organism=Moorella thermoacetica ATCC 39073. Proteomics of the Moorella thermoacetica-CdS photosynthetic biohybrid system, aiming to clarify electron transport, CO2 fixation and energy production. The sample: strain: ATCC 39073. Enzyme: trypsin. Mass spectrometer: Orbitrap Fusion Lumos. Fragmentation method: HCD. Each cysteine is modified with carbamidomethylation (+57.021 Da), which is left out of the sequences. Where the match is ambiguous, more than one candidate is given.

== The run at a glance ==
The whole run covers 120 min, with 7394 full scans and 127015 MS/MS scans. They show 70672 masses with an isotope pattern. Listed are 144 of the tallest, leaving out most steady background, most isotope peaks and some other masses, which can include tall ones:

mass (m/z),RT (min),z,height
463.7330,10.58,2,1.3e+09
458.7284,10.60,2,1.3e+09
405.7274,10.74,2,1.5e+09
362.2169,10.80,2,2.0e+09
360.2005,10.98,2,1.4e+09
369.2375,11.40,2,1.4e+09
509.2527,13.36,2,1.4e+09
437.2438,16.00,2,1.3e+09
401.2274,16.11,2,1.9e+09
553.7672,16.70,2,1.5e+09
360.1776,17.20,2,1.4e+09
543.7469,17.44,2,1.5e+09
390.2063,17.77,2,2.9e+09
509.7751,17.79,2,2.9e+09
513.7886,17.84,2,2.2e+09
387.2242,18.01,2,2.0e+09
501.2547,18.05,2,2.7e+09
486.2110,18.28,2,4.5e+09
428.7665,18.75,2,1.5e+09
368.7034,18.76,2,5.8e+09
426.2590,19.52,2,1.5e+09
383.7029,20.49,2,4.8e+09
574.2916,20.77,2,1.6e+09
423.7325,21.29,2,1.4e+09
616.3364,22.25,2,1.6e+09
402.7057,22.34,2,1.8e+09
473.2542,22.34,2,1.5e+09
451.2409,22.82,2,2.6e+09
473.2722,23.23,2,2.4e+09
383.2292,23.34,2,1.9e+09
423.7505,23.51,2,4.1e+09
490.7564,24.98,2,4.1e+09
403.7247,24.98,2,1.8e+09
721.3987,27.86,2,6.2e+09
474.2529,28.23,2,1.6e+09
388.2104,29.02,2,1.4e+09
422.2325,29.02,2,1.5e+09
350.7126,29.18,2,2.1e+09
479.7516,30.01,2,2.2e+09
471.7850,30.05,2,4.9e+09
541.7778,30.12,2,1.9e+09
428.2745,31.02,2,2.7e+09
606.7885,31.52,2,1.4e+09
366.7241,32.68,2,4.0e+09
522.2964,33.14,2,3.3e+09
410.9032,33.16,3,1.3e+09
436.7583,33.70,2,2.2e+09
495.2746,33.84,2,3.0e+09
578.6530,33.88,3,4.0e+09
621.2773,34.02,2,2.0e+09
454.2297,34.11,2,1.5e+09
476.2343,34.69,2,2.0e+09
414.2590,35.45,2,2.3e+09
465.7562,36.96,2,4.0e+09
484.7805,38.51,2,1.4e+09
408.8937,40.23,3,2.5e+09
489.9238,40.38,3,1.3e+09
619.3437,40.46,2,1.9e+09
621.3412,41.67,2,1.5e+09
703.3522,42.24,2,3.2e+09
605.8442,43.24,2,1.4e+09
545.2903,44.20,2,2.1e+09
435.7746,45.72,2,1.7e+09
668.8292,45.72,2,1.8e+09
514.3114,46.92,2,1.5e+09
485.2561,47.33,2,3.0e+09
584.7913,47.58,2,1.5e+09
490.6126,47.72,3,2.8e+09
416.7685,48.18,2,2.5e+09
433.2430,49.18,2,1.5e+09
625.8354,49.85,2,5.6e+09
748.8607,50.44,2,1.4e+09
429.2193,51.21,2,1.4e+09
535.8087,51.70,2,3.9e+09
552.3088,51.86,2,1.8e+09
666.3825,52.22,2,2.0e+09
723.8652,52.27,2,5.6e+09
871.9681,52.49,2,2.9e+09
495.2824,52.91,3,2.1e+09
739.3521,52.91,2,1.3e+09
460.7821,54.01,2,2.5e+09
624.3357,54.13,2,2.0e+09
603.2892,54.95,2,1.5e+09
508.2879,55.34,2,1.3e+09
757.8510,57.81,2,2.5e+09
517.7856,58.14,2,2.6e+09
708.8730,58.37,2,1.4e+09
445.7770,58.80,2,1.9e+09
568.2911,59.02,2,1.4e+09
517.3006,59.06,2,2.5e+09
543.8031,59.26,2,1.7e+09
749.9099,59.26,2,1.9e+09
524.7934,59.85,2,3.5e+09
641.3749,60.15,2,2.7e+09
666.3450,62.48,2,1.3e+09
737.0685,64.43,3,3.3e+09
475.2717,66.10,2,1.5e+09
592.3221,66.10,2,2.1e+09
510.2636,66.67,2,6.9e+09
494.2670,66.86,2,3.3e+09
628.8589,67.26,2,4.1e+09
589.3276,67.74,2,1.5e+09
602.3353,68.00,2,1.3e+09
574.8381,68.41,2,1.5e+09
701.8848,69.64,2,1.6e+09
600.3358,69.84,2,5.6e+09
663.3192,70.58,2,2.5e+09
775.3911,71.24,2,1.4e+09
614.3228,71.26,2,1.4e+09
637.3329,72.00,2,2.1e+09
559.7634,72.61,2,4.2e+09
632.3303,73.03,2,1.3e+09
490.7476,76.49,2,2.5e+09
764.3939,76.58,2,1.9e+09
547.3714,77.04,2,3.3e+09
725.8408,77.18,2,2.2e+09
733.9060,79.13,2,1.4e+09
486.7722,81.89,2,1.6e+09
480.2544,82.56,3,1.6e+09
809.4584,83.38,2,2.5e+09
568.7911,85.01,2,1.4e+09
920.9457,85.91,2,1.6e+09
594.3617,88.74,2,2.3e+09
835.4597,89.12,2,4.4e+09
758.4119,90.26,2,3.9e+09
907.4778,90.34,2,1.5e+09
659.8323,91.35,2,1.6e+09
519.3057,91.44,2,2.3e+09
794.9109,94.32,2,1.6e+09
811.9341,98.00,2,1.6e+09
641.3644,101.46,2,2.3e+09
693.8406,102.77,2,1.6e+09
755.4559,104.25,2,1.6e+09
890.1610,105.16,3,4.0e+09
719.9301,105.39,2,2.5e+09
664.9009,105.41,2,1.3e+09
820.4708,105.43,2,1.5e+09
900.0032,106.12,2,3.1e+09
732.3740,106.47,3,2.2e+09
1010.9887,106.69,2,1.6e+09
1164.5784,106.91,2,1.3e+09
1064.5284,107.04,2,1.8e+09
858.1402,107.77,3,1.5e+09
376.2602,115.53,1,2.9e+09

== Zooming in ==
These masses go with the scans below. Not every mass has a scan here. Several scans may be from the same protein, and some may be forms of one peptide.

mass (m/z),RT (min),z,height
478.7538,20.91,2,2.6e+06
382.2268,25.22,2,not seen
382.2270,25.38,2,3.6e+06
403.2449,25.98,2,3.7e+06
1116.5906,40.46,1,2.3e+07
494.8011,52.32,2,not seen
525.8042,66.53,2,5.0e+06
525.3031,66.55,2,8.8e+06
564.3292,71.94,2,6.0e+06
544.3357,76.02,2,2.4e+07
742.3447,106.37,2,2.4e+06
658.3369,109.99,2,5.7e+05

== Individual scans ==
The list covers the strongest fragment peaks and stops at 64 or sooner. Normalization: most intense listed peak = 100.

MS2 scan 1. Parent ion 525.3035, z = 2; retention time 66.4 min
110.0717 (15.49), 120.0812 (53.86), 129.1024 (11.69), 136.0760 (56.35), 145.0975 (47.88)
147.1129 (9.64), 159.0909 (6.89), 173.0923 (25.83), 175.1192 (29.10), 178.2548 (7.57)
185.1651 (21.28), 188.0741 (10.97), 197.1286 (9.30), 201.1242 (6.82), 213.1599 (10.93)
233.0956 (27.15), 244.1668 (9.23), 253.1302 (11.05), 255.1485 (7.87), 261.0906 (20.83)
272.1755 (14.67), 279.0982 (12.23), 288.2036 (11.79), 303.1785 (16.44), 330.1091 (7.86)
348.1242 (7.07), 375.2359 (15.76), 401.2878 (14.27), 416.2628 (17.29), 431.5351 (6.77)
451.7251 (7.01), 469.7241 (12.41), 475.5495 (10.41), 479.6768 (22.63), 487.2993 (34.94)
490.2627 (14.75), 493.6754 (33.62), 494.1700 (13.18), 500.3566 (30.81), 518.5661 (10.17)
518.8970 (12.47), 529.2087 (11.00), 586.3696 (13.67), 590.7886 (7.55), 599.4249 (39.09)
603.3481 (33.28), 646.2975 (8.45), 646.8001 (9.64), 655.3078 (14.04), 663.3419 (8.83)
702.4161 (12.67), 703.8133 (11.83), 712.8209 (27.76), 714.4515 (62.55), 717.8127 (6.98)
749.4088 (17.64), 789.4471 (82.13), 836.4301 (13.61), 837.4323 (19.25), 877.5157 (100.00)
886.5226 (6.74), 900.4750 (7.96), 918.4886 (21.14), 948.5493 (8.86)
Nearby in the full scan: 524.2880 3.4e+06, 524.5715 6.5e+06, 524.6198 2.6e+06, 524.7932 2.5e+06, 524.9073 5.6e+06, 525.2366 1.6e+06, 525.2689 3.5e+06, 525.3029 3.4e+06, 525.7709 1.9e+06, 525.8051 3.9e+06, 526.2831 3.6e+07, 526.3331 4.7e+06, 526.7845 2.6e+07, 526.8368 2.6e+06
Candidate: TAYDVVLLR
Probability: 99%
Other candidates: none
From: Sugar fermentation stimulation protein homolog (sfsA, Q2RLC7)
Ions assigned:
877.5157	y7
714.4515	y6
136.0760	immonium Y
145.0975	a2
599.4249	y5
500.3566	y4
175.1192	y1
173.0923	b2
401.2878	y3
288.2036	y2
948.5493	y8
Apparently also in the isolation window: MESVLDSLR, charge 2, m/z 525.27; its peaks: b2 261.0906, b3 348.1242, y3 375.2359, y4 490.2627, y5 603.3481, y6 702.4161, y7 789.4471, y8 918.4886

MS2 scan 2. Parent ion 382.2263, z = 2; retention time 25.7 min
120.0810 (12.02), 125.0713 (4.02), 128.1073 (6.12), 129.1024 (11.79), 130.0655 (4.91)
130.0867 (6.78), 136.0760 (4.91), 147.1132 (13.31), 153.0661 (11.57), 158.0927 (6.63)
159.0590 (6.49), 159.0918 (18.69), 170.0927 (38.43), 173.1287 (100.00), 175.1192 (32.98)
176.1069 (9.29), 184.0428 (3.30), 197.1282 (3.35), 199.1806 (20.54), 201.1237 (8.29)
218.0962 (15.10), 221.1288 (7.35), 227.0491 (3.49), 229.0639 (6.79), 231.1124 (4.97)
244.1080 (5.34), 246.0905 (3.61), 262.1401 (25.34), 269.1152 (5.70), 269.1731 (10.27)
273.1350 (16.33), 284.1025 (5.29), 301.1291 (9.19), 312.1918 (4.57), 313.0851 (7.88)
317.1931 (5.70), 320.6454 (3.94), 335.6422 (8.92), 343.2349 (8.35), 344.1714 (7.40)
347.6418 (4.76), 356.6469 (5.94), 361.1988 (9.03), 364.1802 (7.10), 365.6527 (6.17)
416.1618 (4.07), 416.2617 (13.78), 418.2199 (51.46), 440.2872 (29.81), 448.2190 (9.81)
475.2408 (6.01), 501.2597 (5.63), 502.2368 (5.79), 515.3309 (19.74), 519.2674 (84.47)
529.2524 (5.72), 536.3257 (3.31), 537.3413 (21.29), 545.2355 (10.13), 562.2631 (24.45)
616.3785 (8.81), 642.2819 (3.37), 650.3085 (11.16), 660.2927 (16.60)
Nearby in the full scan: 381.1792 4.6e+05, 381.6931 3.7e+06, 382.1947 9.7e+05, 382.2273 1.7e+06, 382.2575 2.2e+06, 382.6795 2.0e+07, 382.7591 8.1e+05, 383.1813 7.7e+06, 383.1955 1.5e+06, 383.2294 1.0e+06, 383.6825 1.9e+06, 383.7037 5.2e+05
Candidate: FTVVAAR
Probability: 90%
Other candidates: none
From: Sugar fermentation stimulation protein homolog (sfsA, Q2RLC7)
Ions assigned:
175.1192	y1
515.3309	y5
416.2617	y4
120.0810	immonium F
616.3785	y6
221.1288	a2
158.0927	y1-NH3
317.1931	y3
231.1124	b2-H2O

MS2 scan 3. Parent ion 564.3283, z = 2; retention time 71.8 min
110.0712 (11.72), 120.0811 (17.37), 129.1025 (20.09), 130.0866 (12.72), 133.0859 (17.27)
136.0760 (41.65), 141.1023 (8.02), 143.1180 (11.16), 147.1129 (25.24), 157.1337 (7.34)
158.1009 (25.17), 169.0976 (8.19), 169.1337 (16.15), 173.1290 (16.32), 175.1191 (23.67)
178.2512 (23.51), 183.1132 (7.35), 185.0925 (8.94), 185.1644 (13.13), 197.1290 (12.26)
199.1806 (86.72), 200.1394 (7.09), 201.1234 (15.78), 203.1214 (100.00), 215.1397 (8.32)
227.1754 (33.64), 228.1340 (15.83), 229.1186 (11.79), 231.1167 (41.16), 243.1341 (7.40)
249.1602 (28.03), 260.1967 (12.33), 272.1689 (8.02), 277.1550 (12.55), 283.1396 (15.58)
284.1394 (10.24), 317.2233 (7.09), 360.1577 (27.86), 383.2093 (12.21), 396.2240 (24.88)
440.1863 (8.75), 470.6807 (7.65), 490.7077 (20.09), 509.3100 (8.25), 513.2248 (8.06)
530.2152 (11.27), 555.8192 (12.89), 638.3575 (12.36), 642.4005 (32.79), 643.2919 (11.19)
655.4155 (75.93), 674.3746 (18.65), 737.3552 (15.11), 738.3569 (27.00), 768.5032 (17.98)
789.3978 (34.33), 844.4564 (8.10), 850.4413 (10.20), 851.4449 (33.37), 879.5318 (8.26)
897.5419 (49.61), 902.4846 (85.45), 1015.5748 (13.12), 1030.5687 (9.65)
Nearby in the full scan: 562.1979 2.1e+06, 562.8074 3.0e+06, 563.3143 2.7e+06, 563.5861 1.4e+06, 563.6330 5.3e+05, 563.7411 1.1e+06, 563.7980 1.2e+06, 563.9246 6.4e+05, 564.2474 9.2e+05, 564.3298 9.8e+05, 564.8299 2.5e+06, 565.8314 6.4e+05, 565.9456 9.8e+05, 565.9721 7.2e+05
Candidate: MVELPANLIK
Probability: 99%
Other candidates: none
From: Sugar fermentation stimulation protein homolog (sfsA, Q2RLC7)
Ions assigned:
203.1214	a2
655.4155	y6
897.5419	y8
231.1167	b2
360.1577	b3
738.3569	b7-NH3
147.1129	y1
396.2240	LPAN internal
129.1025	y1-H2O
768.5032	y7
283.1396	PAN internal
555.8192	precursor-NH3++
130.0866	y1-NH3
260.1967	y2
879.5318	y8-H2O
509.3100	PANLI internal

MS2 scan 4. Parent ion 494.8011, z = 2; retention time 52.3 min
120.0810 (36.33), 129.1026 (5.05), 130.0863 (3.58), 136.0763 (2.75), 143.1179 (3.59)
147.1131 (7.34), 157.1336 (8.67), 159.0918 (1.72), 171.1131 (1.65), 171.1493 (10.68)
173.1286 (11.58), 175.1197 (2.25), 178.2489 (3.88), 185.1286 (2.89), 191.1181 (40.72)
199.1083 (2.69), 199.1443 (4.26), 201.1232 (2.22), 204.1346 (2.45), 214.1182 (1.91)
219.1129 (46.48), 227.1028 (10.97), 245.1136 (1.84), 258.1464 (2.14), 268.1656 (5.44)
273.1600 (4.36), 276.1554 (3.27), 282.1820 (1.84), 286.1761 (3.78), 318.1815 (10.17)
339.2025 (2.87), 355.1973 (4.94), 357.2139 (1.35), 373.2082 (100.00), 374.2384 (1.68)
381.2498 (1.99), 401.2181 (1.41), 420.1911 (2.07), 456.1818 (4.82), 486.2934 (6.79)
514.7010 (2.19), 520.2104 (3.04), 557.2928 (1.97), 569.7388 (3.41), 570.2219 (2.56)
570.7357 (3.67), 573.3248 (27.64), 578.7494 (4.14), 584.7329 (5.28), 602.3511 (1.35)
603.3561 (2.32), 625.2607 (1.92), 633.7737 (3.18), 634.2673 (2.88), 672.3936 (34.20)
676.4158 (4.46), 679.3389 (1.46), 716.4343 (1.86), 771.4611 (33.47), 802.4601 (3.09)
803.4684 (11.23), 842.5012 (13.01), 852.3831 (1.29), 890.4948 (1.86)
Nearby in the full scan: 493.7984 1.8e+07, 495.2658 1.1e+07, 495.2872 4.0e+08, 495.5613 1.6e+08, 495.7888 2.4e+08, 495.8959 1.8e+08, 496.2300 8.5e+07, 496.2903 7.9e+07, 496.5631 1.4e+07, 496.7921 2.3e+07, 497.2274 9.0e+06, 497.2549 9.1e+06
Candidate: unassigned
Some peaks fit a peptide that may have been co-isolated: FAVVSIPEK, charge 2, m/z 495.29; its peaks: y1 147.1131, b2 219.1129, y2 276.1554, b3 318.1815, y3 373.2082, y4 486.2934, y5 573.3248, y6 672.3936, y7 771.4611, y8 842.5012

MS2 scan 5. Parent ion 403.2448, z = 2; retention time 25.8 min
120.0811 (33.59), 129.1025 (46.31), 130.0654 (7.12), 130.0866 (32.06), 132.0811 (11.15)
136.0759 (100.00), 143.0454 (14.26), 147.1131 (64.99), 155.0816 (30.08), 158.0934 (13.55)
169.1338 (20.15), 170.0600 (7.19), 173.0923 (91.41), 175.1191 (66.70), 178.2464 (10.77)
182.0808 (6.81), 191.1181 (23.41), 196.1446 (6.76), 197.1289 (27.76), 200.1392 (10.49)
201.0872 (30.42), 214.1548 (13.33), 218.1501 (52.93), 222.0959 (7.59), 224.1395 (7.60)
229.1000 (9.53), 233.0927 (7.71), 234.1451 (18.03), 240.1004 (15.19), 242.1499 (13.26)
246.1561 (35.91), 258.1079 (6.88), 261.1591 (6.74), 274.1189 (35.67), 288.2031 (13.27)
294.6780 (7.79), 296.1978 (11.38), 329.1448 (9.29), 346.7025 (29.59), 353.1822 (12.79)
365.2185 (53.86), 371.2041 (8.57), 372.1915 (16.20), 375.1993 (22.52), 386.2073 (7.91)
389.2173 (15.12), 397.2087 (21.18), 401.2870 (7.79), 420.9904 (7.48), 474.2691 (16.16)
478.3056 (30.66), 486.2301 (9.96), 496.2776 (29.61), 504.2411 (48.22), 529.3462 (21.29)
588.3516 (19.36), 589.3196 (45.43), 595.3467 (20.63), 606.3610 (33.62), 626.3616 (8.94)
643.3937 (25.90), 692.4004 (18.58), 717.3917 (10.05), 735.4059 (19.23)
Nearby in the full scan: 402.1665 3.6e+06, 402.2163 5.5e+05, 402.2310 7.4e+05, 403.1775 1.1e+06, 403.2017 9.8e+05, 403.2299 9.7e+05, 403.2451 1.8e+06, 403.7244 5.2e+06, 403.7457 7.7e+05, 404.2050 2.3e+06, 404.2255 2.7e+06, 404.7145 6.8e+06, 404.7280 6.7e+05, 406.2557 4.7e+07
Candidate: IPVVYSK
Probability: 99%
Other candidates: none
From: Small basic protein (Moth_0848, Q2RK74)
Ions assigned:
136.0759	immonium Y
147.1131	y1
129.1025	y1-H2O
130.0866	y1-NH3
496.2776	y4
346.7025	y6++
397.2087	y3
595.3467	y5
692.4004	y6
234.1451	y2
296.1978	PVV internal
Apparently also in the isolation window: AEQLFAK, charge 2, m/z 403.72; its peaks: b2 201.0872, y2 218.1501, b3 329.1448, y3 365.2185, y4 478.3056, y5 606.3610, y6 735.4059

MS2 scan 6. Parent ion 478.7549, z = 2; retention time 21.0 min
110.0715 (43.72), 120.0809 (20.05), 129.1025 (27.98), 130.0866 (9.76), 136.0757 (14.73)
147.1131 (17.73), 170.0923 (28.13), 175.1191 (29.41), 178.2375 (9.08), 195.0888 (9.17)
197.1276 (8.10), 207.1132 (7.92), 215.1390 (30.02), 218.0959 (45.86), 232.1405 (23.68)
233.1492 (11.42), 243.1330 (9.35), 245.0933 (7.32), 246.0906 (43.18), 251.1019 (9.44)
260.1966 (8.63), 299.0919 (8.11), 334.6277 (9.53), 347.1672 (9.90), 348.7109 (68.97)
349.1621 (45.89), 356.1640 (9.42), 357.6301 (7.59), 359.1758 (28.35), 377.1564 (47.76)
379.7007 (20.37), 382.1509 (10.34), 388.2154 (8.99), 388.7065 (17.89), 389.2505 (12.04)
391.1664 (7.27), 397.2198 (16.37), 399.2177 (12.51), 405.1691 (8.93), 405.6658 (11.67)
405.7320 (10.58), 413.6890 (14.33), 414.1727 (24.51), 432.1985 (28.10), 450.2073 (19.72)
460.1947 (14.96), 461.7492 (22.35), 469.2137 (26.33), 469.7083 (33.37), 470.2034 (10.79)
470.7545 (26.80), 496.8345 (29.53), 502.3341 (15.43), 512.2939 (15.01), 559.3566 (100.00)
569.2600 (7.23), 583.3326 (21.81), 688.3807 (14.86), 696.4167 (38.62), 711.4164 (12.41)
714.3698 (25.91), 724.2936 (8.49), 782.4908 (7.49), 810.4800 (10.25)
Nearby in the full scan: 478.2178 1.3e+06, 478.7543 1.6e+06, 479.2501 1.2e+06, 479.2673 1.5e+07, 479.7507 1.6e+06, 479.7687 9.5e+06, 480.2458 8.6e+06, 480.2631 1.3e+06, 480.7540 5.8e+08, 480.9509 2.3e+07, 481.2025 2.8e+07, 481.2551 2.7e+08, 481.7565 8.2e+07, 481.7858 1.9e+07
Candidate: ELMALHSR
Probability: 90%
Other candidates: none
From: Sugar fermentation stimulation protein homolog (sfsA, Q2RLC7)
Ions assigned:
110.0715	immonium H
215.1390	a2
175.1191	y1
714.3698	y6
583.3326	y5
512.2939	y4
399.2177	y3
356.1640	b3-H2O
243.1330	b2
Apparently also in the isolation window: FNHGILTR, charge 2, m/z 479.27; its peaks: y3 389.2505, y4 502.3341, y5 559.3566, y6 696.4167

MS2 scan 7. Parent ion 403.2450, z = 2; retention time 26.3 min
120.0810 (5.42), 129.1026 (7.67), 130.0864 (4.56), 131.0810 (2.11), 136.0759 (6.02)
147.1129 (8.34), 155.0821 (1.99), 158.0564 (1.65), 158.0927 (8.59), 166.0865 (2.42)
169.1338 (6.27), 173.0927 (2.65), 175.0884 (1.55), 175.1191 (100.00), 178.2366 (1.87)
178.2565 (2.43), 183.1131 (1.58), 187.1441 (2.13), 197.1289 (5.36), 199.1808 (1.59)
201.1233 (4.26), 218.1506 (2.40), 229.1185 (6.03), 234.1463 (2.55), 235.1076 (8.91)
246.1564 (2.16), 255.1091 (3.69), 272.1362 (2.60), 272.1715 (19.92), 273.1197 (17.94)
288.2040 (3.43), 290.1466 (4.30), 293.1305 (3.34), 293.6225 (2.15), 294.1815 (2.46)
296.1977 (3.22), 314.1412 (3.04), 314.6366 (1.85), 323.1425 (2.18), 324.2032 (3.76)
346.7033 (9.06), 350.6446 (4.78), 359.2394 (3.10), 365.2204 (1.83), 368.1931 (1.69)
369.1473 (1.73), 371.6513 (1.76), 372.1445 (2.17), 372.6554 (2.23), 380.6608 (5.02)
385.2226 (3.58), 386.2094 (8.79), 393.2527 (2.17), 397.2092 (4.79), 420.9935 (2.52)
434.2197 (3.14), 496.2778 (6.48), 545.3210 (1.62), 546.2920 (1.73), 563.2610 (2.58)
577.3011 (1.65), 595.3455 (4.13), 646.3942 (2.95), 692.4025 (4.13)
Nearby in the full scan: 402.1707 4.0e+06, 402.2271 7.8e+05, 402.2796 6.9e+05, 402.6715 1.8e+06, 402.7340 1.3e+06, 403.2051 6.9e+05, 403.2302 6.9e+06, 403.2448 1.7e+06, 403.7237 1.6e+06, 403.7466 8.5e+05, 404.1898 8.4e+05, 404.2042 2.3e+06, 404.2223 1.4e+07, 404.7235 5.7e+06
The same precursor as scan 5 and at about the same time. Recurring here: that scan's y1, y2, y3, y4, y5, y6 and y6++.
Candidate: IPVVYSK
Probability: 90%
Other candidates: none
From: Small basic protein (Moth_0848, Q2RK74)
Ions assigned:
346.7033	y6++
147.1129	y1
129.1026	y1-H2O
496.2778	y4
136.0759	immonium Y
397.2092	y3
130.0864	y1-NH3
595.3455	y5
692.4025	y6
234.1463	y2

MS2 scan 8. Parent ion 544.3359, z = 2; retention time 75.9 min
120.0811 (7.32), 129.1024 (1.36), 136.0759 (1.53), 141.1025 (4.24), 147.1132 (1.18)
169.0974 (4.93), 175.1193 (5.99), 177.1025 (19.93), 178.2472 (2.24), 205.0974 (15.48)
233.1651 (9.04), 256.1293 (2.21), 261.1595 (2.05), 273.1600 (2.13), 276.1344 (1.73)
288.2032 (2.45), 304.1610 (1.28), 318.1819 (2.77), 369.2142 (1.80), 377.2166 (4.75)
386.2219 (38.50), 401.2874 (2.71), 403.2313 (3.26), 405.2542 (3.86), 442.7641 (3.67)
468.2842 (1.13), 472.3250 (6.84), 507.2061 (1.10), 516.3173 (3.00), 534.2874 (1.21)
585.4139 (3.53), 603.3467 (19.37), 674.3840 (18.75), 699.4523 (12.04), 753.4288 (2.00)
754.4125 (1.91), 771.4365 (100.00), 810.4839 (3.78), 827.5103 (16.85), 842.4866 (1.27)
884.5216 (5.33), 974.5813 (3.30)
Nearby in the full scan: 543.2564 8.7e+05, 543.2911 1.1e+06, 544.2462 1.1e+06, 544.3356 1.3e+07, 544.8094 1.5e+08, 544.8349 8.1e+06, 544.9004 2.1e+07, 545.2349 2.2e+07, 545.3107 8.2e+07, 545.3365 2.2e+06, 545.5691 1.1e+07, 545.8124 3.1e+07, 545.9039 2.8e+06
Candidate: LFQNLAIIR
Probability: 99%
Other candidates: none
From: Small basic protein (Moth_0848, Q2RK74)
Ions assigned:
827.5103	y7
699.4523	y6
233.1651	a2
120.0811	immonium F
472.3250	y4
175.1193	y1
810.4839	y7-NH3
585.4139	y5
974.5813	y8
401.2874	y3
288.2032	y2
261.1595	b2
Apparently also in the isolation window: GFLPASLVER, charge 2, m/z 544.81; its peaks: b2 205.0974, y2 304.1610, b3 318.1819, y3 403.2313, y4 516.3173, y5 603.3467, y6 674.3840, y7 771.4365, y8 884.5216

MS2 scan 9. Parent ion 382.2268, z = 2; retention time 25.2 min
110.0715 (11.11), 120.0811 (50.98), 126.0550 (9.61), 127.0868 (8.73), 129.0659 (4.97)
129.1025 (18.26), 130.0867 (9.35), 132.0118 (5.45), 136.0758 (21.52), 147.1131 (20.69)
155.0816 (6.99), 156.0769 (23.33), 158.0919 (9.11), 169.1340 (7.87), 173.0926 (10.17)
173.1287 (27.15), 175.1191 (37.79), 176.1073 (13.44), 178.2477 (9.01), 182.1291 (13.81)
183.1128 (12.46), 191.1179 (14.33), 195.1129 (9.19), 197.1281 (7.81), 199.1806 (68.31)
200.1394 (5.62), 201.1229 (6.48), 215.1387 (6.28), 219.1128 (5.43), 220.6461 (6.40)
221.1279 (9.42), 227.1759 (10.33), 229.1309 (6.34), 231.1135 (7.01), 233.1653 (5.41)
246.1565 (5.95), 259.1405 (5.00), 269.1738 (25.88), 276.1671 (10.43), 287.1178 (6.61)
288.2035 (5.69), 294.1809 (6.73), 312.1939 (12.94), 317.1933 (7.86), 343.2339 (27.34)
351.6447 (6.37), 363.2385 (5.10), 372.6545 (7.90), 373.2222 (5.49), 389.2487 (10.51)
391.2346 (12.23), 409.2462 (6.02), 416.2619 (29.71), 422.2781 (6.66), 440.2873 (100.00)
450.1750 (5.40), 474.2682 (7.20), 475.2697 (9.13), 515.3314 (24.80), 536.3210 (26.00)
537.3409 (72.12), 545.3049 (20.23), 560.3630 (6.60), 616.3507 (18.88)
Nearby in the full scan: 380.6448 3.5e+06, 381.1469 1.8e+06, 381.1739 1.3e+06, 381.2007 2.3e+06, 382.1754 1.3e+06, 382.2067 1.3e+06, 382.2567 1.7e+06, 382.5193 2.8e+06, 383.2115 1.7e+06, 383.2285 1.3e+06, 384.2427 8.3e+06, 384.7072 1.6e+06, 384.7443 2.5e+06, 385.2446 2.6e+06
Same precursor as scan 2 and at about the same time. The peaks in common include that scan's y1, y3, y4 and y5.
Candidate: FTVVAAR
Probability: 98%
Other candidates: none
From: Sugar fermentation stimulation protein homolog (sfsA, Q2RLC7)
Ions assigned:
120.0811	immonium F
175.1191	y1
416.2619	y4
515.3314	y5
221.1279	a2
158.0919	y1-NH3
317.1933	y3
231.1135	b2-H2O
229.1309	y2-NH3
246.1565	y2
373.2222	precursor-H2O++

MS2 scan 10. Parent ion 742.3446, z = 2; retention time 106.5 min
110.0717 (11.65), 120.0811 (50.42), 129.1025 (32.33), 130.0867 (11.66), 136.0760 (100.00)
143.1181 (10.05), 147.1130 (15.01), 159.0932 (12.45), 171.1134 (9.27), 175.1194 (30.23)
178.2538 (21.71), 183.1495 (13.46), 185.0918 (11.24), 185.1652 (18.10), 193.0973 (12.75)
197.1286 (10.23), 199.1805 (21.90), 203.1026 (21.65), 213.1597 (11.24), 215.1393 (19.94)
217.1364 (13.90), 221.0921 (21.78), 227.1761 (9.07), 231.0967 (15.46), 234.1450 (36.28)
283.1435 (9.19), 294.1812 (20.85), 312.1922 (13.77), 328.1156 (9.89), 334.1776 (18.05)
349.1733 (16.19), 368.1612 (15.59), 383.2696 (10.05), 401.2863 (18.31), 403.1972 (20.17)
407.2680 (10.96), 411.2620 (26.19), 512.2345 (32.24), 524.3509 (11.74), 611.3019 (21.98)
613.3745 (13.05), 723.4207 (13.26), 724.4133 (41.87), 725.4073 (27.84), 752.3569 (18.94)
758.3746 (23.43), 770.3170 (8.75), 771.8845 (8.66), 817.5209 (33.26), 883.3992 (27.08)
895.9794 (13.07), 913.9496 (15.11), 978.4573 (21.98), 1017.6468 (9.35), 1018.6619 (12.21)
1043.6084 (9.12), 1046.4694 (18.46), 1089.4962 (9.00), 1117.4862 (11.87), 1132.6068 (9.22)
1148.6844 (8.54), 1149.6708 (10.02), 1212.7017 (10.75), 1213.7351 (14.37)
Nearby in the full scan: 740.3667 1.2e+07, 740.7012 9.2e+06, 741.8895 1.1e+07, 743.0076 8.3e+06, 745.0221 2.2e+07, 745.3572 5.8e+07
Candidate: none found
Some peaks fit a peptide that may have been co-isolated: IIGDHTDMYAQGYFVYDSK, charge 3, m/z 741.67; its peaks: y1 147.1130, b2 227.1761, y2 234.1450, y3 349.1733, y4 512.2345, y5 611.3019, b7 752.3569, y6 758.3746, b8 883.3992, y8 978.4573

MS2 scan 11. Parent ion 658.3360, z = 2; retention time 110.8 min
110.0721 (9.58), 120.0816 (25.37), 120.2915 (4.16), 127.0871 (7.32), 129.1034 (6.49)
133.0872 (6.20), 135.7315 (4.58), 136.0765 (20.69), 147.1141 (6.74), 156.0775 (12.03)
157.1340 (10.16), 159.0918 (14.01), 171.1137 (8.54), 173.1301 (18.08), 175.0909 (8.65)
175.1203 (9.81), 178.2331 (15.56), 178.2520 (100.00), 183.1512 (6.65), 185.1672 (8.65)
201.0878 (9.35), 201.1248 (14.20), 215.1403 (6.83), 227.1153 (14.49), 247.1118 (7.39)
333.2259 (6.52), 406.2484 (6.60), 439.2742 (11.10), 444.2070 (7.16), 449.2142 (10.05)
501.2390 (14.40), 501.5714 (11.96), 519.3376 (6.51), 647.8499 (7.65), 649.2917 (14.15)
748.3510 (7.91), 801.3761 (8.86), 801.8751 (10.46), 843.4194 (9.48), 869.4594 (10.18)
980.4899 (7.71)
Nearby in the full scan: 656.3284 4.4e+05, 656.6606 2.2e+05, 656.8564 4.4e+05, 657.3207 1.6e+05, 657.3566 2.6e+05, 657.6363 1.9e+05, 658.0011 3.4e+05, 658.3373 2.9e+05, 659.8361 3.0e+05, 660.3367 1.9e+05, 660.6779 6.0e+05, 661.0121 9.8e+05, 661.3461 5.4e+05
Candidate: unknown

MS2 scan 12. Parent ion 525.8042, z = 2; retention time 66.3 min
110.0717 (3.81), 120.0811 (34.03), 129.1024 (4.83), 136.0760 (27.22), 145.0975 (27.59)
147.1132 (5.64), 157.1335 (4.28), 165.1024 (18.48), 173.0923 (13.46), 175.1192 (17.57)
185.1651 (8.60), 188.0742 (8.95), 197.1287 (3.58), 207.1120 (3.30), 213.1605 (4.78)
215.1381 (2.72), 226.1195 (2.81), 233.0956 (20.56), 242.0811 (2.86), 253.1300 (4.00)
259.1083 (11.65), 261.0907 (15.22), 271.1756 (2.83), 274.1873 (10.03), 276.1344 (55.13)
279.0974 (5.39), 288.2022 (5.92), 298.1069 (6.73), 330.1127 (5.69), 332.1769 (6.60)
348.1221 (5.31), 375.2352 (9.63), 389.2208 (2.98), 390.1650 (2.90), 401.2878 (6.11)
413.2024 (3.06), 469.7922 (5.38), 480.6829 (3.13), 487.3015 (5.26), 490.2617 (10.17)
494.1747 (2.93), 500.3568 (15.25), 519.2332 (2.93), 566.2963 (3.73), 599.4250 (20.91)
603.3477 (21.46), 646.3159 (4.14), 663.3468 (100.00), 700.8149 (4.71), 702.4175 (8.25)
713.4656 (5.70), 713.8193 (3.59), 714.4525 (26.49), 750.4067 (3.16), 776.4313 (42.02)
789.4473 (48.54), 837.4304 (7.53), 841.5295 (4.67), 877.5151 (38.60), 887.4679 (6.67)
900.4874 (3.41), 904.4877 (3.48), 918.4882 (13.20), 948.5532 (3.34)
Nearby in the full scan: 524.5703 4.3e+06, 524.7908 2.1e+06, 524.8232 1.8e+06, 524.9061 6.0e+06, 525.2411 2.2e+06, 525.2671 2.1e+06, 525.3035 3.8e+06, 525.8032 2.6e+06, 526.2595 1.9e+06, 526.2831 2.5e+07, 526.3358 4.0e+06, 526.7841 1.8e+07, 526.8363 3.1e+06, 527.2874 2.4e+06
Candidate: TAYDVVLLR at M+1
Probability: 99%
Other candidates: none
From: Sugar fermentation stimulation protein homolog (sfsA, Q2RLC7)
Ions assigned:
877.5151	y7
145.0975	a2
136.0760	immonium Y
714.4525	y6
599.4250	y5
175.1192	y1
500.3568	y4
173.0923	b2
401.2878	y3
288.2022	y2
948.5532	y8
271.1756	y2-NH3

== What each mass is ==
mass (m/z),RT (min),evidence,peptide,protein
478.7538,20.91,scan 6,ELMALHSR,sfsA
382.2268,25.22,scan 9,FTVVAAR,sfsA
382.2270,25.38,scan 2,FTVVAAR,sfsA
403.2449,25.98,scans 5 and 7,IPVVYSK,Small basic protein (Q2RK74)
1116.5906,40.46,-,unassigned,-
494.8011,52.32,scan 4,unassigned,-
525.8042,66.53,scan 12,TAYDVVLLR at M+1,sfsA
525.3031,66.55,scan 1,TAYDVVLLR,sfsA
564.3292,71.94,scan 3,MVELPANLIK,sfsA
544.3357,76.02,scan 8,LFQNLAIIR,Small basic protein (Q2RK74)
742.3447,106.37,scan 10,unassigned,-
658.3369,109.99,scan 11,unassigned,-

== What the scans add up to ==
- Scans 1, 2, 3, 6, 9 and 12: 4 peptides of Sugar fermentation stimulation protein homolog (sfsA, Q2RLC7). These scans cover residues 1-10, 20-26, 64-72 and 161-168 of its 232 residues.
- Scans 5, 7 and 8: 2 peptides of Small basic protein (Moth_0848, Q2RK74). These scans cover residues 22-28 and 95-103 of its 109 residues.